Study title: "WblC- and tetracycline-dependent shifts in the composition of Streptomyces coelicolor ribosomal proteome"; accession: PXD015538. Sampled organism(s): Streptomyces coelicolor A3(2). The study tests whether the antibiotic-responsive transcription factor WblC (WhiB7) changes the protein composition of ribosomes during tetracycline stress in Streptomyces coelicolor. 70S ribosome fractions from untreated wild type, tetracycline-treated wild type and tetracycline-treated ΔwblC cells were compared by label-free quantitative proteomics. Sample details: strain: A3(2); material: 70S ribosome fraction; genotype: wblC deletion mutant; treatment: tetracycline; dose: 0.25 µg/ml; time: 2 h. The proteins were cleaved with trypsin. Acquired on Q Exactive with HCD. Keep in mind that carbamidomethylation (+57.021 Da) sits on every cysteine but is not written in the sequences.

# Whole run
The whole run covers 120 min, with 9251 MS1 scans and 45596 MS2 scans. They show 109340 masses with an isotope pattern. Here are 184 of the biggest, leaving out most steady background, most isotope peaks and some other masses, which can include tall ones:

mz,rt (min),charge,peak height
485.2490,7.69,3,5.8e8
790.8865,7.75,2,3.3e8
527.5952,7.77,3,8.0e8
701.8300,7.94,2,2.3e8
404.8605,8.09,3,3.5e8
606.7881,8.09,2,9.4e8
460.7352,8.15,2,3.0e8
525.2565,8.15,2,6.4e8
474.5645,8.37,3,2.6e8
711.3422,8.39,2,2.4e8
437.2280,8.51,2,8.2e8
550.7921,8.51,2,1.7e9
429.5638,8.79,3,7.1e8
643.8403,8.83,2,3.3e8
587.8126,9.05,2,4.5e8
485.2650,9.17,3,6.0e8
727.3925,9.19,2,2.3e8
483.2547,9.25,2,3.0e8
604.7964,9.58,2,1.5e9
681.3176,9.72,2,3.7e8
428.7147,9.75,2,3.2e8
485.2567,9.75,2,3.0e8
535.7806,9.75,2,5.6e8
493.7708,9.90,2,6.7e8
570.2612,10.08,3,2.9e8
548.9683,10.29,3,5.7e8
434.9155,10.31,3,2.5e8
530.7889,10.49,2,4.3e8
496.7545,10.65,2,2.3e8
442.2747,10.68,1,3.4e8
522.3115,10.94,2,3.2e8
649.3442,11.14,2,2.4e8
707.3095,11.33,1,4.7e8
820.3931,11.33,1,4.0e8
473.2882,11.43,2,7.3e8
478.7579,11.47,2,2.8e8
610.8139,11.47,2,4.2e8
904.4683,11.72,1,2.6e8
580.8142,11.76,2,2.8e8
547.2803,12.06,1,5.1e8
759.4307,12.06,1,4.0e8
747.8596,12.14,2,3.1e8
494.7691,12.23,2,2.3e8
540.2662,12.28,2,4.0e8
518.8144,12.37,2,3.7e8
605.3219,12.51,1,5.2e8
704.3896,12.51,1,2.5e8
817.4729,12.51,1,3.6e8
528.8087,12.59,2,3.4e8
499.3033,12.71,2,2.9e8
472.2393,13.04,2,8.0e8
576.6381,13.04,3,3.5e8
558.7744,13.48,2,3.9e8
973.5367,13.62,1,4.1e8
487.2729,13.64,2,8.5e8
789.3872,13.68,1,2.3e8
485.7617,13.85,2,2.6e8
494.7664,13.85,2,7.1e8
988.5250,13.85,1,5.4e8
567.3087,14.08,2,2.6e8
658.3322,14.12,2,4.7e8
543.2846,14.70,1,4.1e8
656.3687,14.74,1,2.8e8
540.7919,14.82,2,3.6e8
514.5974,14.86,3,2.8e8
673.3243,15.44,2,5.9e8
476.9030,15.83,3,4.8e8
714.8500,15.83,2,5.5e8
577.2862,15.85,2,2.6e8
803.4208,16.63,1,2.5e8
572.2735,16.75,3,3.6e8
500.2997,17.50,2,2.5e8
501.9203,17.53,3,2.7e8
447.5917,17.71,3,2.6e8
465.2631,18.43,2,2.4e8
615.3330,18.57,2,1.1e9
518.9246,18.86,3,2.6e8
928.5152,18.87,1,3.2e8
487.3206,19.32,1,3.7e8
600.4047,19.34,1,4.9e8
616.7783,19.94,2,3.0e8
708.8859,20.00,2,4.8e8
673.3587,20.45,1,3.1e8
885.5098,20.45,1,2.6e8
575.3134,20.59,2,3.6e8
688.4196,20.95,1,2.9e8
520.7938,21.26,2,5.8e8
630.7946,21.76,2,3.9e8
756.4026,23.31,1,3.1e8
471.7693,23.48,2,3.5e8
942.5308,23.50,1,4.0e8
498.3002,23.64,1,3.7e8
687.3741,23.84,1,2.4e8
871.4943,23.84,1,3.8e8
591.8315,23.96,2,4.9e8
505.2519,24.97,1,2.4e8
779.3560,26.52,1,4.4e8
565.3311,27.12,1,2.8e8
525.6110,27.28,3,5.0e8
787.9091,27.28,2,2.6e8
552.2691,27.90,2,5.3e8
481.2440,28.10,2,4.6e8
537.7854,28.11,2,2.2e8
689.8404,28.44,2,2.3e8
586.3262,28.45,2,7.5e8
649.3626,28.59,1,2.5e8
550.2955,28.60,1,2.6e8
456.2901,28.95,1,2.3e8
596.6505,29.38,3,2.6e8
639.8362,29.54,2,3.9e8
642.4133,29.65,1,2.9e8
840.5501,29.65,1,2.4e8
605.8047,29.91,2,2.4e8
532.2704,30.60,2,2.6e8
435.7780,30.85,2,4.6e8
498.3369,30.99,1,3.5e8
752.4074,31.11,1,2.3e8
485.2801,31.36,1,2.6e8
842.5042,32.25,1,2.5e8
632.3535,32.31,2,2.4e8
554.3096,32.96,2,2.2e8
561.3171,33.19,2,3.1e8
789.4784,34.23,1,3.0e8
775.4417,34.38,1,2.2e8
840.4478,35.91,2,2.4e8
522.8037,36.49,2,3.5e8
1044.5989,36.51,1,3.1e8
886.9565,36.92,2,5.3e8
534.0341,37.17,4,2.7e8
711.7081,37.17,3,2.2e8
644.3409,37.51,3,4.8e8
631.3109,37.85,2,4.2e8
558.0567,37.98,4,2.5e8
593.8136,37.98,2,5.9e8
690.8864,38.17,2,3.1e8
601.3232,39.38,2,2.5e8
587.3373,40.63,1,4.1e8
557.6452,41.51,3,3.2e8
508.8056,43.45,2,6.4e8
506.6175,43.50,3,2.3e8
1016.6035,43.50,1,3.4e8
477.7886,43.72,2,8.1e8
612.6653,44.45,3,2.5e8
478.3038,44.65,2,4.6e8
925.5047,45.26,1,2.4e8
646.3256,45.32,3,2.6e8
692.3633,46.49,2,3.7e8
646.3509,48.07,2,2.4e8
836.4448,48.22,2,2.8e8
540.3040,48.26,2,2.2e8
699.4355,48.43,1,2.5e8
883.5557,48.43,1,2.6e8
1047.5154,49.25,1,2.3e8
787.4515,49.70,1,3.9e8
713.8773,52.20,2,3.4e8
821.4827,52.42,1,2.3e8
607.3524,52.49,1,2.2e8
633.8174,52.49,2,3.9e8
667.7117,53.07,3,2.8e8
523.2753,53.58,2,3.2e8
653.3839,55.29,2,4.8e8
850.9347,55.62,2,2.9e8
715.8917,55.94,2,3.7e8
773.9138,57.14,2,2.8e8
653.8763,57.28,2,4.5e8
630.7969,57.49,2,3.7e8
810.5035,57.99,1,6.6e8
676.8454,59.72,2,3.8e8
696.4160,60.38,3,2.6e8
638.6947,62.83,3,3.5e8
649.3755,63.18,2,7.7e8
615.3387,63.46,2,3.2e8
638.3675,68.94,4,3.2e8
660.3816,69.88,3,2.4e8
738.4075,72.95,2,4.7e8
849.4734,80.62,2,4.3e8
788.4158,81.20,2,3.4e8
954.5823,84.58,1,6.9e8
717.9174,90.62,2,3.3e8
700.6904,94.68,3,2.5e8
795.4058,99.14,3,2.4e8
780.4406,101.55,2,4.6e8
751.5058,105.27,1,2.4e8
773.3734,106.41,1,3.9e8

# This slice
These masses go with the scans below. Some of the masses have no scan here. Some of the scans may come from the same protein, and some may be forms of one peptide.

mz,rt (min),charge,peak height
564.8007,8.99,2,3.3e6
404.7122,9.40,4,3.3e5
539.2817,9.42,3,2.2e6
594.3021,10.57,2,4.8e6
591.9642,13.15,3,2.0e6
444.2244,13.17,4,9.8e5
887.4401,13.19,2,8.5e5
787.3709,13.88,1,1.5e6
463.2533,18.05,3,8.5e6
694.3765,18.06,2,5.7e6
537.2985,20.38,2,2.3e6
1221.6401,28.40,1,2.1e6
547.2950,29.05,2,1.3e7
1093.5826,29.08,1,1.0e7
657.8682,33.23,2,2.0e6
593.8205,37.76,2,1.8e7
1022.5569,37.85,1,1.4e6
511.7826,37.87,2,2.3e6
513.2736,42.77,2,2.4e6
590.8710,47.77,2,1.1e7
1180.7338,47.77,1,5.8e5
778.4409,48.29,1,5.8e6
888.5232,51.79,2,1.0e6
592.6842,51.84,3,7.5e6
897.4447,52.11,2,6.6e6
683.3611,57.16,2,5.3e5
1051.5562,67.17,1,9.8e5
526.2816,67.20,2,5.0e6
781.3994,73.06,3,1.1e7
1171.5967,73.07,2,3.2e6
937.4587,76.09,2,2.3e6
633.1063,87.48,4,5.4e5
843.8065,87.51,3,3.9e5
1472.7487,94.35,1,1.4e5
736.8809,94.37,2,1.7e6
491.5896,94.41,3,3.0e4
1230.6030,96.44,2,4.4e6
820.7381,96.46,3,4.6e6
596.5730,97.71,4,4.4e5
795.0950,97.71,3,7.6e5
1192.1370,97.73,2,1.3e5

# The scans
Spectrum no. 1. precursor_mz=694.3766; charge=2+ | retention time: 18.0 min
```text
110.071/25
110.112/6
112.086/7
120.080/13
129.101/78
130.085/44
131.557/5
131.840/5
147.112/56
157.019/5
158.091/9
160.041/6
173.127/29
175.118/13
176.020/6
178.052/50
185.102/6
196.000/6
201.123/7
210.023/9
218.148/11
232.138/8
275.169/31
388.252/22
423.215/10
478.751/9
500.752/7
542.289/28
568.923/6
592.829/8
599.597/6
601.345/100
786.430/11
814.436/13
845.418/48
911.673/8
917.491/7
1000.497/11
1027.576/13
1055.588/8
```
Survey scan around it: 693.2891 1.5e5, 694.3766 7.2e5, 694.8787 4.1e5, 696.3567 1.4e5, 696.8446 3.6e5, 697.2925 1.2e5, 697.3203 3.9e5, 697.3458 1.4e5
Identified fragments: 601.35 is y11++, 129.10 is y1-H2O+, 147.11 is y1+, 130.09 is y1-NH3+, 275.17 is y3+, 388.25 is y4+, 1000.50 is b9+, 218.15 is y2+, 592.83 is y11-NH3++, 917.49 is y9+, 201.12 is y2-NH3+, 500.75 is b9++, 112.09 is immonium R-NH3
Match: ADKRAELSELGAK
Probability: 0.99

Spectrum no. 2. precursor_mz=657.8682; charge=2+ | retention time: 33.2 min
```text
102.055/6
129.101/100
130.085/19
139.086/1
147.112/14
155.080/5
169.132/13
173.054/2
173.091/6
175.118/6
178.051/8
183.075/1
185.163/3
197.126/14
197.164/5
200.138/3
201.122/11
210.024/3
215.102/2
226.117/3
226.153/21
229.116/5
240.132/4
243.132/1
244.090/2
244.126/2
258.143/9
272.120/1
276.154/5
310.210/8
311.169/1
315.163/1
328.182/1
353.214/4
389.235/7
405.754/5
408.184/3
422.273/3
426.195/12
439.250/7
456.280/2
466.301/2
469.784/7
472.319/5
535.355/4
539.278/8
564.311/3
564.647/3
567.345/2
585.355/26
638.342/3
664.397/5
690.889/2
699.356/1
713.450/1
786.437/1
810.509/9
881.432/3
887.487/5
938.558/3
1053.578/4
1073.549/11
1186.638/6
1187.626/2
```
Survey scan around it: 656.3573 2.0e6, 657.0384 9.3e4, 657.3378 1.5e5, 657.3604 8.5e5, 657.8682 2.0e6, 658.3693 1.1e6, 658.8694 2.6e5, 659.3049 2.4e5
Identified fragments: 1073.55 is y10+, 175.12 is y1+, 1186.64 is y11+, 102.06 is immonium E, 472.32 is y4+, 887.49 is y8+, 786.44 is y7+
Match: KLGETAQDLALR
Probability: 0.90

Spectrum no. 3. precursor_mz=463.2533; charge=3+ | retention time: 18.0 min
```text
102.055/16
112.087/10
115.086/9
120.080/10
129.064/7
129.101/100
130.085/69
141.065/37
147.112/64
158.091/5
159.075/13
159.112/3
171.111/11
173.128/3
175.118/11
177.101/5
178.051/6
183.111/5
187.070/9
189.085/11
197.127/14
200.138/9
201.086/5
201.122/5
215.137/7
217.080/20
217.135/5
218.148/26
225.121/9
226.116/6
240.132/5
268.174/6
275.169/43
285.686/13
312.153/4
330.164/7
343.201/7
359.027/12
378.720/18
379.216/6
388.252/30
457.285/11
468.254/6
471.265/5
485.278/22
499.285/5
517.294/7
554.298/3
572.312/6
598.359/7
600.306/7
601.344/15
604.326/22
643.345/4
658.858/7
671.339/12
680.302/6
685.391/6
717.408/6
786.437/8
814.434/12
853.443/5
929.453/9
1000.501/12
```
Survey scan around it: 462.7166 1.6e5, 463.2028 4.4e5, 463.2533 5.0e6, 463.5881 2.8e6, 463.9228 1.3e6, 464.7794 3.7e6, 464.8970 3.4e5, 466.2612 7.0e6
The same neutral mass as scan 1, in a different charge state and at about the same time. Shared peaks include that scan's b9+, y1+, y2+, y3+, y4+ and y11++.
Identified fragments: 129.10 is y1-H2O+, 130.09 is y1-NH3+, 147.11 is y1+, 275.17 is y3+, 388.25 is y4+, 218.15 is y2+, 485.28 is int. KRAE, 604.33 is y6+, 217.08 is int. SE, 102.06 is immonium E, 601.34 is y11++, 159.08 is a2+, 1000.50 is b9+, 671.34 is b6+, 171.11 is int. LG, 189.09 is int. SE-CO, 112.09 is immonium R-NH3, 200.14 is y2-H2O+, 187.07 is b2+, 517.29 is y5+, 658.86 is y12++, 330.16 is int. ELS, 129.06 is int. GA, 717.41 is y7+, 201.12 is y2-NH3+, 499.29 is y5-H2O+, 201.09 is int. AE, 471.27 is b4+, 853.44 is b8-H2O+, 643.35 is a6+, 312.15 is int. ELS-H2O
Match: ADKRAELSELGAK
Probability: 0.99

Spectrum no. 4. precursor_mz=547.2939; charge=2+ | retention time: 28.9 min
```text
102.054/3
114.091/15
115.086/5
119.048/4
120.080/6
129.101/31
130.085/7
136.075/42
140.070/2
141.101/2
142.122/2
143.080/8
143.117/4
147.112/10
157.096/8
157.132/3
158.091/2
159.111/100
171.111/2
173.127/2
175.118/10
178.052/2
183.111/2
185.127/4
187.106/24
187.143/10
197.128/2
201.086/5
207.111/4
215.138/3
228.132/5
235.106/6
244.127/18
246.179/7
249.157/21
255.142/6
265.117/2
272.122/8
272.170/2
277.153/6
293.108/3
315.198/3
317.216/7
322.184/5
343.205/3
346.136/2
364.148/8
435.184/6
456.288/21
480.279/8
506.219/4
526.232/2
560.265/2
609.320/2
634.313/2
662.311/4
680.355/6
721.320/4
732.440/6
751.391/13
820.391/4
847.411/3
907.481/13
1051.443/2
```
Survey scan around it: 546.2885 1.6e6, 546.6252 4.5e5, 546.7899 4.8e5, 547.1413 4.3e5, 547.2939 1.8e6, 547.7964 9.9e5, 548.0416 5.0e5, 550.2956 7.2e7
Identified fragments: 159.11 is a2+, 136.08 is immonium Y, 129.10 is y1-H2O+, 187.11 is b2+, 244.13 is b3+, 751.39 is y7+, 907.48 is y9+, 147.11 is y1+, 272.12 is int. AAE, 480.28 is y4+, 143.08 is int. AA, 364.15 is int. AEY, 157.10 is int. VG, 130.09 is y1-NH3+, 317.22 is y3+, 246.18 is y2+, 435.18 is int. AAEY, 680.36 is y6+, 235.11 is int. YA, 201.09 is int. AE, 228.13 is int. GVA, 115.09 is int. AA-CO, 143.12 is int. VA-CO, 207.11 is int. YA-CO, 102.05 is immonium E, 609.32 is y5+, 171.11 is int. VA, 346.14 is int. AEY-H2O
Match: SVGVAAEYAVK
Probability: 0.99

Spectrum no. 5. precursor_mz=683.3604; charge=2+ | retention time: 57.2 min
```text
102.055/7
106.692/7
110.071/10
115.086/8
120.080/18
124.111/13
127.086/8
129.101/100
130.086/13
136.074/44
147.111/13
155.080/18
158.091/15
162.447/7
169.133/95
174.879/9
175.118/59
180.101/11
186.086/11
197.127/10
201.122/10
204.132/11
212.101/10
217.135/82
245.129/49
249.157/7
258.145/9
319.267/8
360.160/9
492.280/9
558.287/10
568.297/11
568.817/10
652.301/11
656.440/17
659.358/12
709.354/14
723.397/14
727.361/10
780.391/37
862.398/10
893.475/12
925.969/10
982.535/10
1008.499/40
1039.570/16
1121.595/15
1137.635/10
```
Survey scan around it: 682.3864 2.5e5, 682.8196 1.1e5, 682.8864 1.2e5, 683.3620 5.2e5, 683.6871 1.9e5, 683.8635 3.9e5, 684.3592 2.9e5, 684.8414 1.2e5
Identified fragments: 129.10 is y1-H2O+, 217.14 is a2+, 245.13 is b2+, 136.07 is immonium Y, 1008.50 is y9+, 780.39 is y7+, 709.35 is y6+, 130.09 is y1-NH3+, 147.11 is y1+, 893.48 is y8+
Match: LMLDIAGYRADK
Probability: 0.99

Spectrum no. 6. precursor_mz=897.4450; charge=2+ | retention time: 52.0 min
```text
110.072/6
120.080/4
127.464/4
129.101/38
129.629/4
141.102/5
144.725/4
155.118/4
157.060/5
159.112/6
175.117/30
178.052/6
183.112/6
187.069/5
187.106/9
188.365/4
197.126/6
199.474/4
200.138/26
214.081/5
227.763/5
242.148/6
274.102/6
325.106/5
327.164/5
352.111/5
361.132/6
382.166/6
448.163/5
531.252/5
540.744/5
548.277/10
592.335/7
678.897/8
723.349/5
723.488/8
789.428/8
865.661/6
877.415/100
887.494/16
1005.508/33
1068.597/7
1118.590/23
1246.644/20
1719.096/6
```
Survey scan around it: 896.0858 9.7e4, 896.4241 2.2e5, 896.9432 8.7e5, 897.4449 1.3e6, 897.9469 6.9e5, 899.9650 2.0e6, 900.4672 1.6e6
Identified fragments: 877.42 is y7+, 1005.51 is y8+, 175.12 is y1+, 1118.59 is y9+, 1246.64 is y10+, 548.28 is y4+, 187.11 is int. SV, 274.10 is int. SGE, 242.15 is int. QL, 361.13 is b4+, 159.11 is int. SV-CO, 187.07 is int. GE, 531.25 is y4-NH3+, 157.06 is b2-H2O+, 448.16 is b5+, 214.08 is b3-H2O+, 120.08 is immonium F
Match: SSGESVQLKPMTPFER with an M+1 precursor
Probability: 0.99

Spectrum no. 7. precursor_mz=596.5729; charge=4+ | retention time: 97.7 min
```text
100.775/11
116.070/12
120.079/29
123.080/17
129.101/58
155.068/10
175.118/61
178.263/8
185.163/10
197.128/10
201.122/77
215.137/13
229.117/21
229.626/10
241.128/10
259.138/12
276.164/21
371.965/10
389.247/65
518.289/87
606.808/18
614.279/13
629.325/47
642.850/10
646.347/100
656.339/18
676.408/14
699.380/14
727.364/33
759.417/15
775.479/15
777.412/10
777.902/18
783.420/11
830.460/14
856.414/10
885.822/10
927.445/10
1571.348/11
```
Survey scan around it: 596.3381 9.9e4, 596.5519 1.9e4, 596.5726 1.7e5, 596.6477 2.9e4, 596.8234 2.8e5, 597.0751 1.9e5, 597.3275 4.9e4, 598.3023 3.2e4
Identified fragments: 646.35 is y5+, 518.29 is y4+, 201.12 is a2+, 389.25 is y3+, 175.12 is y1+, 629.33 is y5-NH3+, 276.16 is y2+, 229.12 is b2+, 656.34 is b12++, 606.81 is b11++, 830.46 is y7+, 215.14 is int. LT, 259.14 is y2-NH3+, 777.41 is b14++, 197.13 is int. LT-H2O
Match: DLEKLVGRDGEVLEALQELTR
Probability: 0.90

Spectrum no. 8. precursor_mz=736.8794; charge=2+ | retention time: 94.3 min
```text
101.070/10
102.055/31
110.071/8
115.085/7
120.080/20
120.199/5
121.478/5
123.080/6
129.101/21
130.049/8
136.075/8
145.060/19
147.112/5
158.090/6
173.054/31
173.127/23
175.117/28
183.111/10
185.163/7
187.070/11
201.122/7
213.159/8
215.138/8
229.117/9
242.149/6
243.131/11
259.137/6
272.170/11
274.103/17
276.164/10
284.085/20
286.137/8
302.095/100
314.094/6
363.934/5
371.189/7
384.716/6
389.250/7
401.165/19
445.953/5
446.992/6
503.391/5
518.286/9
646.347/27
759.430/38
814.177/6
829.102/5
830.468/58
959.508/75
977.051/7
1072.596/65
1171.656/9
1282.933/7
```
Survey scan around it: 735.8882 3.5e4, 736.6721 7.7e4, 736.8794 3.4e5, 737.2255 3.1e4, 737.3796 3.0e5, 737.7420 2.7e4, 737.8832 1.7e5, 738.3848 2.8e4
Against scan 7, the neutral mass is about 910.52 Da lighter. Recurring here: scan 7's y1+, y2+, y3+, y4+, y5+ and y7+.
Identified fragments: 302.10 is b3+, 959.51 is y8+, 1072.60 is y9+, 830.47 is y7+, 759.43 is y6+, 102.06 is immonium E, 173.05 is b2+, 175.12 is y1+, 646.35 is y5+, 284.09 is b3-H2O+, 145.06 is a2+, 401.17 is b4+, 274.10 is a3+, 243.13 is int. LE, 187.07 is int. GE, 101.07 is immonium Q, 276.16 is y2+, 229.12 is int. EV, 518.29 is y4+, 1171.66 is y10+, 213.16 is int. VL, 215.14 is int. LT, 286.14 is int. GEV, 185.16 is int. VL-CO, 389.25 is y3+, 371.19 is int. LQE, 201.12 is int. EV-CO, 259.14 is y2-NH3+, 158.09 is y1-NH3+, 242.15 is int. LQ
Match: DGEVLEALQELTR
Probability: 0.99

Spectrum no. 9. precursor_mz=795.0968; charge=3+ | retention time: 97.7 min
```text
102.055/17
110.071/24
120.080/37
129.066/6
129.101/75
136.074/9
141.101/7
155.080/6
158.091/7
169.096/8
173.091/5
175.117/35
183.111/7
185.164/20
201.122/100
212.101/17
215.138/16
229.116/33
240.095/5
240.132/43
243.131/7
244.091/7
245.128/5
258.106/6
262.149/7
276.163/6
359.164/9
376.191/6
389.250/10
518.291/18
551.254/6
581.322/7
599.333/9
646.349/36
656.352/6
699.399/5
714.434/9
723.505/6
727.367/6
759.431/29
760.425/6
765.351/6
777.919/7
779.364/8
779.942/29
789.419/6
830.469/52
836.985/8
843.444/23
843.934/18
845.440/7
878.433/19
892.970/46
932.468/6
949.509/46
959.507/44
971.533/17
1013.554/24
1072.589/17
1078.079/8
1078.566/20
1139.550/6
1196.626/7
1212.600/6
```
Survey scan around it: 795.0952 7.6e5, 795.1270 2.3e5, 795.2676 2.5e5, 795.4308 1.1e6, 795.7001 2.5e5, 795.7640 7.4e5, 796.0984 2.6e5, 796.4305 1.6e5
The same neutral mass as scan 7, at another charge and at about the same time. Recurring here: that scan's b2+, b12++, y1+, y2+, y3+, y4+, y5+ and y7+.
Identified fragments: 201.12 is a2+, 830.47 is y7+, 949.51 is y17++, 892.97 is y16++, 959.51 is y8+, 646.35 is y5+, 175.12 is y1+, 229.12 is b2+, 759.43 is y6+, 1013.55 is y18++, 843.44 is y15++, 518.29 is y4+, 1072.59 is y9+, 102.06 is immonium E, 215.14 is int. LT, 389.25 is y3+, 599.33 is b5+, 1078.08 is y19++, 158.09 is y1-NH3+, 243.13 is int. LE, 581.32 is b5-H2O+, 276.16 is y2+, 656.35 is b12++, 258.11 is int. QE, 1212.60 is b11+, 789.42 is precursor-NH3+++, 240.10 is int. QE-H2O
Match: DLEKLVGRDGEVLEALQELTR
Probability: 0.99

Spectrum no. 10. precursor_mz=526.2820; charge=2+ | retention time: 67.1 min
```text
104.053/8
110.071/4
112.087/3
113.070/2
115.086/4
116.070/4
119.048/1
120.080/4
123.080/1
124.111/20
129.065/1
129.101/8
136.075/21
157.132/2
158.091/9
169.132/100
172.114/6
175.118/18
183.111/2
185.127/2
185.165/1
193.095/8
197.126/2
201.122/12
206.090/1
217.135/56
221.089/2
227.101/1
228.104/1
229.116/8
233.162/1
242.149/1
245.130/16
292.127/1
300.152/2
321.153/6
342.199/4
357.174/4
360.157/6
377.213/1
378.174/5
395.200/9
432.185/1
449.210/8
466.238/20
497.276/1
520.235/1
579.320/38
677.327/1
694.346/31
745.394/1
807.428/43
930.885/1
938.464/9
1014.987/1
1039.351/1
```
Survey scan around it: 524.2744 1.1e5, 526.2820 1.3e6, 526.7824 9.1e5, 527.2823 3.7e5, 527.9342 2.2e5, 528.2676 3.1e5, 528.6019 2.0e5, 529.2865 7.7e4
Compared with scan 5, the neutral mass is about 314.16 Da lighter. Recurring here: that scan's b2+. Shifted by that mass: that scan's y6+ to 395.20 (y3+ here), y7+ to 466.24 (y4+ here), y8+ to 579.32 (y5+ here), y9+ to 694.35 (y6+ here).
Identified fragments: 217.14 is a2+, 807.43 is y7+, 579.32 is y5+, 694.35 is y6+, 136.08 is immonium Y, 466.24 is y4+, 175.12 is y1+, 245.13 is b2+, 201.12 is int. LD-CO, 158.09 is y1-NH3+, 938.46 is y8+, 395.20 is y3+, 229.12 is int. LD, 104.05 is immonium M, 193.10 is int. GY-CO, 449.21 is y4-NH3+, 321.15 is y2-NH3+, 360.16 is int. MLD, 378.17 is y3-NH3+, 357.17 is int. DIAG, 342.20 is int. LDI, 112.09 is immonium R-NH3, 157.13 is int. IA-CO, 221.09 is int. GY, 300.15 is int. DIA, 185.13 is int. IA, 292.13 is int. AGY, 129.07 is int. AG, 242.15 is int. IAG
Match: LMLDIAGYR
Probability: 0.99

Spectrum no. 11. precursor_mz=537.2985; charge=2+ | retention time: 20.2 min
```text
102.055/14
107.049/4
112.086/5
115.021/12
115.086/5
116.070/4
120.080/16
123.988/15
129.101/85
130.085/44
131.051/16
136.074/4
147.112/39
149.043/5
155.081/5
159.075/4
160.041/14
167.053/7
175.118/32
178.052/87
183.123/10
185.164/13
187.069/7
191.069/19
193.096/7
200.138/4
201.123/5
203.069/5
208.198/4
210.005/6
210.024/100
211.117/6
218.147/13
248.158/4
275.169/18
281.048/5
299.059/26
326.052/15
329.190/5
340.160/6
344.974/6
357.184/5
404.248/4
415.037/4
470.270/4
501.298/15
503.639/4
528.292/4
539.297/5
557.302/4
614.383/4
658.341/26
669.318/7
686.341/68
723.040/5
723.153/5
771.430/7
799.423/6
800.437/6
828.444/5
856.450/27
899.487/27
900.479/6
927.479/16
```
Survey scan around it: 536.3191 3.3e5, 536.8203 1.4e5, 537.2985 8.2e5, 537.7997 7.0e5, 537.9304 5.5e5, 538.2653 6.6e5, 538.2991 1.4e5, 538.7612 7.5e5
Relative to scan 3, the neutral mass is about 314.16 Da lighter. Shared peaks include scan 3's y1+, y2+ and y3+. Moved by the same mass: that scan's b6+ to 357.18 (b3+ here), b9+ to 686.34 (b6+ here).
Identified fragments: 129.10 is y1-H2O+, 686.34 is b6+, 130.09 is y1-NH3+, 147.11 is y1+, 856.45 is b8+, 899.49 is y9-H2O+, 275.17 is y3+, 927.48 is b9+, 102.06 is immonium E, 218.15 is y2+, 771.43 is a7+, 669.32 is b6-NH3+, 799.42 is b7+, 211.12 is b2-NH3+, 340.16 is b3-NH3+, 112.09 is immonium R-NH3, 201.12 is y2-NH3+, 357.18 is b3+, 828.44 is y8-H2O+, 539.30 is b5-H2O+, 329.19 is a3+, 557.30 is b5+, 528.29 is precursor-H2O++, 470.27 is b4+, 200.14 is y2-H2O+
Match: RAELSELGAK
Probability: 0.99

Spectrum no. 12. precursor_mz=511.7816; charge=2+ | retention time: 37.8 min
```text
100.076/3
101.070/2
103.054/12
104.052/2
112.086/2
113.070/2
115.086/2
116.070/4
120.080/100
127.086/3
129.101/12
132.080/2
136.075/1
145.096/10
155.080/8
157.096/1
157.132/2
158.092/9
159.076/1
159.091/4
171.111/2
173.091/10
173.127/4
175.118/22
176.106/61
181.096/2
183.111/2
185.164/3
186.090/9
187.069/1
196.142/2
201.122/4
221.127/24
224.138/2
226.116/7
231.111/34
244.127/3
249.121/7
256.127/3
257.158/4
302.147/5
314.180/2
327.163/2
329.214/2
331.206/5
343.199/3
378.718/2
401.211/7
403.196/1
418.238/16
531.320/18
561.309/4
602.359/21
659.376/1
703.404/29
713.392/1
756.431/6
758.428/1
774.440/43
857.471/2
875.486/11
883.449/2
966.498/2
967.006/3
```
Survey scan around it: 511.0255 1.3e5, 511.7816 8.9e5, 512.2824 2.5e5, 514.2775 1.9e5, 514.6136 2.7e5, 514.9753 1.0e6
Identified fragments: 120.08 is immonium F, 774.44 is y8+, 231.11 is b2-H2O+, 703.40 is y7+, 221.13 is a2+, 175.12 is y1+, 602.36 is y6+, 531.32 is y5+, 418.24 is y4+, 129.10 is int. GV-CO, 875.49 is y9+, 145.10 is int. TA-CO, 173.09 is int. TA, 158.09 is y1-NH3+, 155.08 is int. TA-H2O, 401.21 is y4-NH3+, 249.12 is b2+, 226.12 is int. ATA-H2O, 756.43 is y8-H2O+, 302.15 is b3-H2O+, 331.21 is y3+, 173.13 is int. LS-CO, 257.16 is y2-NH3+, 201.12 is int. LS, 244.13 is int. ATA, 343.20 is y7-H2O++, 314.18 is y3-NH3+, 183.11 is int. LS-H2O, 857.47 is y9-H2O+, 112.09 is immonium R-NH3, 378.72 is y8-H2O++, 157.10 is int. GV, 403.20 is b4-H2O+
Match: FTATALSGVR
Probability: 0.99

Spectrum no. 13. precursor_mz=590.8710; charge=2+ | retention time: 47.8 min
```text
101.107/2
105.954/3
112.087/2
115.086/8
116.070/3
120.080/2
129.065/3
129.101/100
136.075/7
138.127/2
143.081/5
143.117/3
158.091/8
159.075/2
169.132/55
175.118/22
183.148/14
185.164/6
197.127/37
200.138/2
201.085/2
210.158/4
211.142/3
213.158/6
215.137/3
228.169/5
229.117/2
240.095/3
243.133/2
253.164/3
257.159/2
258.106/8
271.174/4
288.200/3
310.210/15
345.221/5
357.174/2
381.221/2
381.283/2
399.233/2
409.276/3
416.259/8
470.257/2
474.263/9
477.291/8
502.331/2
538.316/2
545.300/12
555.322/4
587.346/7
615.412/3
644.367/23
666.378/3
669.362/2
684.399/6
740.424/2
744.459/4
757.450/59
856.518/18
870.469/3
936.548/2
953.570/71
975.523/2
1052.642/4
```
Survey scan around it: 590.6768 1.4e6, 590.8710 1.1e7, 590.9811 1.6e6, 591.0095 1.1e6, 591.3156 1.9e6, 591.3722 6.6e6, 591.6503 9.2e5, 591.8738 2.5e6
Identified fragments: 953.57 is y8+, 757.45 is y6+, 169.13 is int. VP-CO, 197.13 is int. VP, 644.37 is y5+, 175.12 is y1+, 856.52 is y7+, 310.21 is b6-NH3++, 545.30 is y4+, 416.26 is y3+, 158.09 is y1-NH3+, 477.29 is y8++, 258.11 is int. EQ, 185.16 is int. VL-CO, 213.16 is int. VL, 228.17 is b2+, 210.16 is b2-H2O+, 271.17 is y2-NH3+, 1052.64 is y9+, 211.14 is b2-NH3+, 409.28 is int. VPVL, 288.20 is y2+, 240.10 is int. EQ-H2O, 666.38 is int. PVLVEQ, 936.55 is y8-NH3+, 740.42 is y6-NH3+, 112.09 is immonium R-NH3, 538.32 is int. PVLVE, 470.26 is int. LVEQ, 229.12 is int. VE, 101.11 is a1+, 357.17 is int. VEQ, 399.23 is y3-NH3+
Match: KVPVLVEQLR
Probability: 0.99
Likely interfering peptide: LRVADNTGAKEILTIR [z=3] - 502.33 is y4+, 555.32 is b5+, 615.41 is y5+, 669.36 is b6+, 744.46 is y6+

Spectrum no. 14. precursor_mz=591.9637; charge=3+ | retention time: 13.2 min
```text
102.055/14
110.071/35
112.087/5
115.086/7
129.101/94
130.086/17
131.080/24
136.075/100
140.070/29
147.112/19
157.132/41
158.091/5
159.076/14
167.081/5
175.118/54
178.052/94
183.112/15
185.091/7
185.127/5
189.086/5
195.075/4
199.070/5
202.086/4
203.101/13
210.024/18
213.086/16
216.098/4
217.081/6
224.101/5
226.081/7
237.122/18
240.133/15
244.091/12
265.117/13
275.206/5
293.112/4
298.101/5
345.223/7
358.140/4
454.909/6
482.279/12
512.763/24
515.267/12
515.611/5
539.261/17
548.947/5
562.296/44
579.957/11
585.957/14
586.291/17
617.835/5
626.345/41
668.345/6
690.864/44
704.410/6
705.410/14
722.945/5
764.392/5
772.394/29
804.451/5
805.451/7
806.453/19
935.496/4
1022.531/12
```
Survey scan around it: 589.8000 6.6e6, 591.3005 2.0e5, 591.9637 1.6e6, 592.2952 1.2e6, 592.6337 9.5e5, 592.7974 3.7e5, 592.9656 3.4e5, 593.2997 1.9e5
Identified fragments: 136.08 is immonium Y, 175.12 is y1+, 562.30 is y10++, 690.86 is y12++, 626.35 is y11++, 110.07 is immonium H, 772.39 is y13++, 512.76 is y9++, 237.12 is int. TY-CO, 586.29 is precursor-NH3+++, 213.09 is b2-H2O+, 585.96 is precursor-H2O+++, 102.06 is a1+, 203.10 is a2+, 265.12 is int. TY, 482.28 is y4+, 515.27 is y13+++, 345.22 is y3+, 668.35 is y6+, 112.09 is immonium R-NH3, 548.95 is y14+++, 158.09 is y1-NH3+, 617.84 is y11-NH3++, 293.11 is int. YE
Match: ETYEKVAERGEHAVR
Probability: 0.99

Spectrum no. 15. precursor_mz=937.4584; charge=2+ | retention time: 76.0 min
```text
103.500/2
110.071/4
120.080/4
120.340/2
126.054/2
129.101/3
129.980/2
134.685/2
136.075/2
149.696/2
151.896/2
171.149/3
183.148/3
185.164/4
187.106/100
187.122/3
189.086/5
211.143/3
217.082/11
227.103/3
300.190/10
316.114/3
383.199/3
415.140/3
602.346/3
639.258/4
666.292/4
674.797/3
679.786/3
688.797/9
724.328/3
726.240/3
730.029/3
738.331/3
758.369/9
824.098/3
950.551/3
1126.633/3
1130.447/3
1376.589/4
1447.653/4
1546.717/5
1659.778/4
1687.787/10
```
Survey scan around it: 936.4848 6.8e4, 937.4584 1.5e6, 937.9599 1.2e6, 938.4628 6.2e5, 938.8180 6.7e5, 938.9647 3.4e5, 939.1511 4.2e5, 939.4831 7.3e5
Identified fragments: 187.11 is y2+, 217.08 is b2+, 300.19 is y3+, 1687.79 is b15+, 688.80 is b12++, 189.09 is a2+, 1376.59 is b12+, 639.26 is b11++, 120.08 is immonium F, 1126.63 is y10+, 183.15 is int. LP-CO, 1130.45 is b10+, 738.33 is b13++, 679.79 is b12-H2O++, 383.20 is int. PER, 415.14 is b4-H2O+, 211.14 is int. LP, 316.11 is int. EGE, 227.10 is int. EP
Match: SESEGEEPERFVVVLPA
Probability: 0.90

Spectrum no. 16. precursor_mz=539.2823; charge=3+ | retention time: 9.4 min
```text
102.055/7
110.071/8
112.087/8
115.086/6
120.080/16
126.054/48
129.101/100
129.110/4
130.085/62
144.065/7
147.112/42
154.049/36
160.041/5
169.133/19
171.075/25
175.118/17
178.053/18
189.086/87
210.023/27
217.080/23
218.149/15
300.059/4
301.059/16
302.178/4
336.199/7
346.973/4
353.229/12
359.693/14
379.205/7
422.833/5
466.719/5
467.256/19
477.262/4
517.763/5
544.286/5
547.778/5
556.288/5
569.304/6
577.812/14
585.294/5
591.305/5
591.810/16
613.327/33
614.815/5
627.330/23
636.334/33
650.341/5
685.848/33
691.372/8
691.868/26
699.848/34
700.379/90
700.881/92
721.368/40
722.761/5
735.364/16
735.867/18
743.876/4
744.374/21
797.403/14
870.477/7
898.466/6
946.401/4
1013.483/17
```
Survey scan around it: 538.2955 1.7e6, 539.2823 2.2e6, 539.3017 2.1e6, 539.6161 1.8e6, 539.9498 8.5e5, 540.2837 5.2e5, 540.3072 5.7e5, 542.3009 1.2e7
Identified fragments: 129.10 is y1-H2O+, 700.88 is y13++ 13C, 700.38 is y13++, 189.09 is a2+, 130.09 is y1-NH3+, 147.11 is y1+, 699.85 is b13++, 691.87 is y13-NH3++, 217.08 is b2+, 467.26 is y13+++, 735.87 is b14++ 13C, 1013.48 is b9+, 735.36 is b14++, 218.15 is y2+, 359.69 is y7++, 353.23 is int. PVR, 112.09 is immonium R-NH3, 691.37 is y13-H2O++, 102.06 is immonium E, 569.30 is b5+, 898.47 is b8+, 585.29 is b10++, 302.18 is y6++
Match: SEPVRVTEDRSAAAK
Probability: 0.99

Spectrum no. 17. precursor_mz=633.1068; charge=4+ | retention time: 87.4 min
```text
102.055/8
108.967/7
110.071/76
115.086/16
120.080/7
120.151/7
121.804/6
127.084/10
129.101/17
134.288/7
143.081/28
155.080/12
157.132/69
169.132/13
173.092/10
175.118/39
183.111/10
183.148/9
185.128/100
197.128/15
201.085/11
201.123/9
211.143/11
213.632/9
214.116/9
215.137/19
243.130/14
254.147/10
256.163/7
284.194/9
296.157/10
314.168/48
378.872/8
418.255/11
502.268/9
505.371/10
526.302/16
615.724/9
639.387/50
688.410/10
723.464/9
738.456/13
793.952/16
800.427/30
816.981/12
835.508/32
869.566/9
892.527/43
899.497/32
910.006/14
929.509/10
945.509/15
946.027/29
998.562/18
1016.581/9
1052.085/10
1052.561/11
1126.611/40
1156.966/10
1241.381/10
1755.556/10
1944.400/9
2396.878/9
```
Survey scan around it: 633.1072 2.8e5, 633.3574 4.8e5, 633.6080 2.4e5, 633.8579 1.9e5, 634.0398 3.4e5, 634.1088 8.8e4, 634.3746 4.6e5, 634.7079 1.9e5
Identified fragments: 185.13 is b2+, 110.07 is immonium H, 157.13 is a2+, 639.39 is y5+, 314.17 is b3+, 892.53 is y8+, 175.12 is y1+, 835.51 is y7+, 946.03 is b20++, 143.08 is int. AA, 215.14 is int. LT, 115.09 is int. AA-CO, 526.30 is y4+, 197.13 is int. PV, 945.51 is y18++, 910.01 is y17++, 243.13 is int. EL, 169.13 is int. PV-CO, 738.46 is y6+, 816.98 is y15++, 155.08 is int. GP, 418.26 is y7++, 201.09 is int. AE, 1052.09 is y21++, 254.15 is int. GPV, 173.09 is int. AT, 127.08 is int. GP-CO, 296.16 is b3-H2O+, 1016.58 is y20++, 214.12 is int. AAA, 102.06 is immonium E, 256.16 is int. LAA
Match: LAELAAAAGEDRLLATAGPVLTHLR
Probability: 0.99
Likely interfering peptide: ISIPLIHQVVVAQNAAAR [z=3] - 201.12 is b2+, 502.27 is y5+, 800.43 is y8+, 899.50 is y9+, 998.56 is y10+

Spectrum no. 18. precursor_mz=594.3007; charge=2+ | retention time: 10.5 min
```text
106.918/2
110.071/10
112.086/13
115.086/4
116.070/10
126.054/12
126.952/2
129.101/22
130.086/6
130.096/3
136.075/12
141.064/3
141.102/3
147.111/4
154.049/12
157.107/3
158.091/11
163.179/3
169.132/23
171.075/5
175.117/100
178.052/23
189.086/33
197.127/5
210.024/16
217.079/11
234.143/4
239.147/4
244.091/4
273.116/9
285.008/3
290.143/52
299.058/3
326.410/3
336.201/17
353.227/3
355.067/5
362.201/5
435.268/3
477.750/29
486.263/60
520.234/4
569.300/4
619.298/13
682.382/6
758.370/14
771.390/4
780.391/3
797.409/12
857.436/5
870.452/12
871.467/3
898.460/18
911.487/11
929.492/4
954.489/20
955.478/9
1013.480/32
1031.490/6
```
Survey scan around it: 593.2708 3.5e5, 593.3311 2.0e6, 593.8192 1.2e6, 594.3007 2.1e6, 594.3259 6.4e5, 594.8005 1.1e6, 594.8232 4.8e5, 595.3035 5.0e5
Compared with scan 16, the neutral mass is about 428.24 Da lighter. Shared peaks include that scan's b2+, b5+, b8+ and b9+. Moved by the same mass, divided by the ion's charge: that scan's y13++ to 486.26 (y8++ here).
Identified fragments: 175.12 is y1+, 486.26 is y8++, 290.14 is y2+, 189.09 is a2+, 1013.48 is b9+, 477.75 is y8-NH3++, 169.13 is int. PV-CO, 954.49 is y8-NH3+, 898.46 is b8+, 758.37 is y6-NH3+, 112.09 is immonium R-NH3, 619.30 is y5+, 158.09 is y1-NH3+, 217.08 is b2+, 273.12 is y2-NH3+, 682.38 is int. PVRVTE, 857.44 is y7-NH3+, 197.13 is int. PV, 569.30 is b5+, 520.23 is y4+, 353.23 is int. PVR, 157.11 is y1-H2O+
Match: SEPVRVTEDR
Probability: 0.85
Other contenders: another sequence or form 0.15

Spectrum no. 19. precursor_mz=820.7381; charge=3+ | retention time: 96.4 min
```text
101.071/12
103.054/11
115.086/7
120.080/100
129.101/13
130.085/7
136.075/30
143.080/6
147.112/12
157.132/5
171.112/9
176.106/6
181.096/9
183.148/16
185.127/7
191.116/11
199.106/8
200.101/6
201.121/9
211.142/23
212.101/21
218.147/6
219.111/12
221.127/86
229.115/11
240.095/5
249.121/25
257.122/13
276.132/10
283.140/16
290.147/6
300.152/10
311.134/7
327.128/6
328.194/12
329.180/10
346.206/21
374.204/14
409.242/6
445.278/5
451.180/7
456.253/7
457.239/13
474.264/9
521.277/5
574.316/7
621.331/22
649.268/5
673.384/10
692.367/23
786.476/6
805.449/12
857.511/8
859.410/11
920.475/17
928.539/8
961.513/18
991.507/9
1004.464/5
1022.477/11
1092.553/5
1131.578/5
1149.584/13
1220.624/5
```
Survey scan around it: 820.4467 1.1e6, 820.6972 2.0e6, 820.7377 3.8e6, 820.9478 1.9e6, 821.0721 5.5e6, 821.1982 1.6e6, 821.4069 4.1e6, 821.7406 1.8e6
Identified fragments: 120.08 is immonium F, 221.13 is a2+, 136.08 is immonium Y, 249.12 is b2+, 211.14 is int. PL, 692.37 is y6+, 621.33 is y5+, 346.21 is y3+, 920.48 is y8+, 283.14 is int. YF-CO, 183.15 is int. PL-CO, 374.20 is int. PLY, 129.10 is y1-H2O+, 457.24 is y4-NH3+, 1149.58 is y11+, 147.11 is y1+, 219.11 is int. FA, 328.19 is y3-H2O+, 805.45 is y7+, 101.07 is immonium Q, 191.12 is int. FA-CO, 229.12 is int. DL, 859.41 is b8+, 1022.48 is b9+, 329.18 is y3-NH3+, 300.15 is int. ADL, 276.13 is int. FQ, 991.51 is y9+, 201.12 is y2-NH3+, 171.11 is int. PT-CO, 474.26 is y4+, 181.10 is int. PT-H2O, 199.11 is int. PT, 130.09 is y1-NH3+, 451.18 is b4+, 311.13 is int. YF, 185.13 is int. LA, 456.25 is y4-H2O+, 218.15 is y2+, 200.10 is int. QA, 409.24 is int. PTPL, 290.15 is int. FAA, 157.13 is int. LA-CO, 1092.55 is y10+, 1131.58 is y11-H2O+, 649.27 is b6+, 1220.62 is y12+, 1004.46 is b9-H2O+
Match: TFSDPTPLYFAAGTADLAFQQAK
Probability: 0.99
Likely interfering peptide: AANVEVDRKILAELAVNDPNAFAALVEVAQK [z=4] - 143.08 is b2+, 257.12 is b3+, 574.32 is y5+, 673.38 is y6+, 928.54 is y9+

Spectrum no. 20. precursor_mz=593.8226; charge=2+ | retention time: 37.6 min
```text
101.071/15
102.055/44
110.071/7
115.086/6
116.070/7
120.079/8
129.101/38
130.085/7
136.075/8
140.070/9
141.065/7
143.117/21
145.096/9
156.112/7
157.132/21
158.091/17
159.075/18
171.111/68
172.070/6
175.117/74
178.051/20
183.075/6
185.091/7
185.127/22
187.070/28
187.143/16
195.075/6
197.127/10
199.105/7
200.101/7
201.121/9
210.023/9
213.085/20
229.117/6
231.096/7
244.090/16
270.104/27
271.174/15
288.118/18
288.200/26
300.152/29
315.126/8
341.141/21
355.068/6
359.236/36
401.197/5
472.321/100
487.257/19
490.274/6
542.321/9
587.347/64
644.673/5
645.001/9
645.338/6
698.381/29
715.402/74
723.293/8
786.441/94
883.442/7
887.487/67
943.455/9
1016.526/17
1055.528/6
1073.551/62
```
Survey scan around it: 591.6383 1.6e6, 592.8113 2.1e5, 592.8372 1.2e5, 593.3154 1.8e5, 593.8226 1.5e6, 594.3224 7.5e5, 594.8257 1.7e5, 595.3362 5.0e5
Against scan 2, the neutral mass is about 128.09 Da lighter. The peaks in common include scan 2's y1+, y4+, y7+, y8+ and y10+.
Identified fragments: 472.32 is y4+, 786.44 is y7+, 715.40 is y6+, 175.12 is y1+, 171.11 is b2+, 887.49 is y8+, 587.35 is y5+, 1073.55 is y10+, 102.06 is immonium E, 359.24 is y3+, 698.38 is y6-NH3+, 300.15 is b3+, 187.07 is int. GE, 270.10 is int. GET-H2O, 288.20 is y2+, 185.13 is int. LA, 143.12 is a2+, 157.13 is int. LA-CO, 213.09 is int. ET-H2O, 288.12 is int. GET, 159.08 is int. GE-CO, 1016.53 is y9+, 158.09 is y1-NH3+, 244.09 is int. QD, 271.17 is y2-NH3+, 101.07 is immonium Q, 201.12 is int. DL-CO, 315.13 is int. AQD, 231.10 is int. ET, 200.10 is int. AQ, 1055.53 is y10-H2O+, 229.12 is int. DL, 401.20 is b4+
Match: LGETAQDLALR
Probability: 0.99

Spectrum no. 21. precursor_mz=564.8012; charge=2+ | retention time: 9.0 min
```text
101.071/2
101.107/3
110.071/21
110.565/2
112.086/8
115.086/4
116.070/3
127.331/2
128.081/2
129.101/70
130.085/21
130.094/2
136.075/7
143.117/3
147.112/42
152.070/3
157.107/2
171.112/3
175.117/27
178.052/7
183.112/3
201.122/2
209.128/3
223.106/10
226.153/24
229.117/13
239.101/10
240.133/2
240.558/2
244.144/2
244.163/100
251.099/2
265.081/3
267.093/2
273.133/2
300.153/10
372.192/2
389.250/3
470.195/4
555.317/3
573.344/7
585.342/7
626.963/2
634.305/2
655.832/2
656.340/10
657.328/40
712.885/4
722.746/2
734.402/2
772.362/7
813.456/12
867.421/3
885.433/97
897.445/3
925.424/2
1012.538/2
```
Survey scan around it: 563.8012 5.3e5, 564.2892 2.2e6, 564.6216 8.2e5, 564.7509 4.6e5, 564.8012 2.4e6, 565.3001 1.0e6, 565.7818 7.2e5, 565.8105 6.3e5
Identified fragments: 244.16 is y2+, 885.43 is b8+, 129.10 is y1-H2O+, 147.11 is y1+, 226.15 is y2-H2O+, 130.09 is y1-NH3+, 229.12 is b2+, 300.15 is b3+, 112.09 is immonium R-NH3, 555.32 is b5+, 171.11 is int. AV, 143.12 is int. AV-CO, 101.11 is immonium K, 867.42 is b8-H2O+, 201.12 is a2+
Match: IDAVRNTDPK
Probability: 0.99

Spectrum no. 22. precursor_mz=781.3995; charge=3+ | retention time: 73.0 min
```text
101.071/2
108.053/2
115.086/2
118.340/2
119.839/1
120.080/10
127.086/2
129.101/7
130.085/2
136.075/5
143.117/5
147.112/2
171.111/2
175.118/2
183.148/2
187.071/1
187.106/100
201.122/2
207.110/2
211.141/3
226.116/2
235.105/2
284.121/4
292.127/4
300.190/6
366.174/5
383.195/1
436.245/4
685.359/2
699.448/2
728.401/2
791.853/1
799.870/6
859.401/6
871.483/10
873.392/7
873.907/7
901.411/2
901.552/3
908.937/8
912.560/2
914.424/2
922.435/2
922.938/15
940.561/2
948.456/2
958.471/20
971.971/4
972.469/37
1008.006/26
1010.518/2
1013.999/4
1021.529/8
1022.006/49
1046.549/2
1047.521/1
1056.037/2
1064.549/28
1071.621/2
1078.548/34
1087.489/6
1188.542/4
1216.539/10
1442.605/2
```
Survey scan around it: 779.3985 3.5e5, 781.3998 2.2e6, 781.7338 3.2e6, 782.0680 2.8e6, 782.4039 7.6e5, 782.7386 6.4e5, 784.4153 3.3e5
Against scan 15, the neutral mass is about 468.27 Da heavier. Shared peaks include that scan's y2+ and y3+. Shifted by that mass, divided by the ion's charge: that scan's b2+ to 685.36 (b7+ here), b12++ to 922.94 (b17++ here), b13++ to 972.47 (b18++ here).
Identified fragments: 187.11 is y2+, 1022.01 is b19++, 972.47 is b18++, 1078.55 is b20++, 922.94 is b17++, 120.08 is immonium F, 1216.54 is b12+, 799.87 is b15++, 300.19 is y3+, 1087.49 is b11+, 143.12 is int. GL-CO, 1188.54 is a12+, 211.14 is int. LP, 685.36 is b7+, 115.09 is a2+, 171.11 is int. GL, 183.15 is int. LP-CO, 728.40 is int. PERFVV, 914.42 is b17-NH3++, 187.07 is int. EG
Match: AAGLRSESEGEEPERFVVVLPA
Probability: 0.90

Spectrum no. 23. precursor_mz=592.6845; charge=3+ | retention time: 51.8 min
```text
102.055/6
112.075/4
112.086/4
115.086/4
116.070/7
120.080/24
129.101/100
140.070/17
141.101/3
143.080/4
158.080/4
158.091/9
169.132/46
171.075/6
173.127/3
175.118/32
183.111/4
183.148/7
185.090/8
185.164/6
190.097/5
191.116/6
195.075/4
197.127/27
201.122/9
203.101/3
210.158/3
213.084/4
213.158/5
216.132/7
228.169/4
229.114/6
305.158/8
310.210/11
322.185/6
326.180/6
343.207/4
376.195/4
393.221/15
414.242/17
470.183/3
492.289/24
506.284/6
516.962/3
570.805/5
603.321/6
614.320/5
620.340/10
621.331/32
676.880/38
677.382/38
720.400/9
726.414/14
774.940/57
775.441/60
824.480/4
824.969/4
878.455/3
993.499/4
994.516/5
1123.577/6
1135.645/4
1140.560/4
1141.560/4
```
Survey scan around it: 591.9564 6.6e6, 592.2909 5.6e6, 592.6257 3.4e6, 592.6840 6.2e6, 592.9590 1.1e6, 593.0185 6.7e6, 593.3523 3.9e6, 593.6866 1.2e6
Against scan 13, this peptide measures about 595.30 Da heavier. Recurring here: scan 13's b2+ and y1+. Shifted by that mass, divided by the ion's charge: that scan's y8++ to 774.94 (y14++ here).
Identified fragments: 775.44 is y14++ 13C, 774.94 is y14++, 677.38 is y12++ 13C, 676.88 is y12++, 175.12 is y1+, 414.24 is y4+, 726.41 is y13++, 310.21 is b6-NH3++, 620.34 is y11++, 158.09 is y1-NH3+, 326.18 is y3-NH3+, 102.06 is immonium E, 1123.58 is y10-NH3+, 506.28 is y9++, 614.32 is y6+, 570.81 is y10++, 228.17 is b2+, 824.48 is y15++, 343.21 is y3+, 112.09 is immonium R-NH3, 516.96 is y14+++, 210.16 is b2-H2O+
Match: KVPVLVEQLRAEAPAR
Probability: 0.99
Likely interfering peptide: ETSTSKFDGTVEVAFR [z=3] - 322.19 is y2+, 393.22 is y3+, 492.29 is y4+, 621.33 is y5+, 720.40 is y6+, 1140.56 is y10+

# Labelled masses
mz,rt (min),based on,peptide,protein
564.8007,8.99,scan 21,IDAVRNTDPK,Heparin-binding hemagglutinin (Q9FCH0)
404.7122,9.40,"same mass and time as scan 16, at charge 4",SEPVRVTEDRSAAAK,Heparin-binding hemagglutinin (Q9FCH0)
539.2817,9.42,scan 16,SEPVRVTEDRSAAAK,Heparin-binding hemagglutinin (Q9FCH0)
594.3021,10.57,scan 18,SEPVRVTEDR,Heparin-binding hemagglutinin (Q9FCH0)
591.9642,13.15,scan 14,ETYEKVAERGEHAVR,Heparin-binding hemagglutinin (Q9FCH0)
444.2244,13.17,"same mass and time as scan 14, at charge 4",ETYEKVAERGEHAVR,Heparin-binding hemagglutinin (Q9FCH0)
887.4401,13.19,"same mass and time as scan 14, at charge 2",ETYEKVAERGEHAVR,Heparin-binding hemagglutinin (Q9FCH0)
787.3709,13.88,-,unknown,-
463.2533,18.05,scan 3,ADKRAELSELGAK,jag
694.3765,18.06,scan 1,ADKRAELSELGAK,jag
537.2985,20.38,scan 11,RAELSELGAK,jag
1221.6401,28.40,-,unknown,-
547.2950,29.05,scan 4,SVGVAAEYAVK,Heparin-binding hemagglutinin (Q9FCH0)
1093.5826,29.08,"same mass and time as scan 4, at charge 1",SVGVAAEYAVK,Heparin-binding hemagglutinin (Q9FCH0)
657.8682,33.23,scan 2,KLGETAQDLALR,Heparin-binding hemagglutinin (Q9FCH0)
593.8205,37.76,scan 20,LGETAQDLALR,Heparin-binding hemagglutinin (Q9FCH0)
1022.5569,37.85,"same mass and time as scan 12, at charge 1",FTATALSGVR,Regulator (O86533)
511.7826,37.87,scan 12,FTATALSGVR,Regulator (O86533)
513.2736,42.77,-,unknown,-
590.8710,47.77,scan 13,KVPVLVEQLR,Heparin-binding hemagglutinin (Q9FCH0)
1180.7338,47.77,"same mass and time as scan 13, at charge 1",KVPVLVEQLR,Heparin-binding hemagglutinin (Q9FCH0)
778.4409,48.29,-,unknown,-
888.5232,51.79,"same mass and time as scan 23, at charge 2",KVPVLVEQLRAEAPAR,Heparin-binding hemagglutinin (Q9FCH0)
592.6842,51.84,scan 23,KVPVLVEQLRAEAPAR,Heparin-binding hemagglutinin (Q9FCH0)
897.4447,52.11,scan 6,SSGESVQLKPMTPFER with an M+1 precursor,jag
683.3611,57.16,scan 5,LMLDIAGYRADK,jag
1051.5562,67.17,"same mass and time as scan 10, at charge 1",LMLDIAGYR,jag
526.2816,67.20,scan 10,LMLDIAGYR,jag
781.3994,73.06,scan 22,AAGLRSESEGEEPERFVVVLPA,jag
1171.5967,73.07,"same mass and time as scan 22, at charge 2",AAGLRSESEGEEPERFVVVLPA,jag
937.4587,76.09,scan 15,SESEGEEPERFVVVLPA,jag
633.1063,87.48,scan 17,LAELAAAAGEDRLLATAGPVLTHLR,Regulator (O86533)
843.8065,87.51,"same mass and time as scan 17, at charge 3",LAELAAAAGEDRLLATAGPVLTHLR,Regulator (O86533)
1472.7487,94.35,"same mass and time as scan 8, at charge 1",DGEVLEALQELTR,jag
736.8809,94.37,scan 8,DGEVLEALQELTR,jag
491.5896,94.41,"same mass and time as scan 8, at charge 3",DGEVLEALQELTR,jag
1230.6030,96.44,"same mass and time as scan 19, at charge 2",TFSDPTPLYFAAGTADLAFQQAK,Heparin-binding hemagglutinin (Q9FCH0)
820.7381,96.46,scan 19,TFSDPTPLYFAAGTADLAFQQAK,Heparin-binding hemagglutinin (Q9FCH0)
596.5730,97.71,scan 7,DLEKLVGRDGEVLEALQELTR,jag
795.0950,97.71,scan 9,DLEKLVGRDGEVLEALQELTR,jag
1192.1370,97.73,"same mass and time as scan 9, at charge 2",DLEKLVGRDGEVLEALQELTR,jag

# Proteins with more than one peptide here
- Scans 1, 3, 5, 6, 7, 8, 9, 10, 11, 15 and 22: 9 peptides of Jag (jag, Q7BUY9). These scans cover residues 64-84, 97-118, 125-140 and 149-170 of its 170 residues.
- Scans 2, 4, 13, 14, 16, 18, 19, 20, 21 and 23: 10 peptides of Heparin-binding hemagglutinin (SCO4199, Q9FCH0). These scans cover residues 10-58, 92-114, 117-131 and 175-189 of its 213 residues.
- Scans 12 and 17: 2 peptides of Regulator (SCO5552, O86533). These scans cover residues 68-92 and 160-169 of its 238 residues.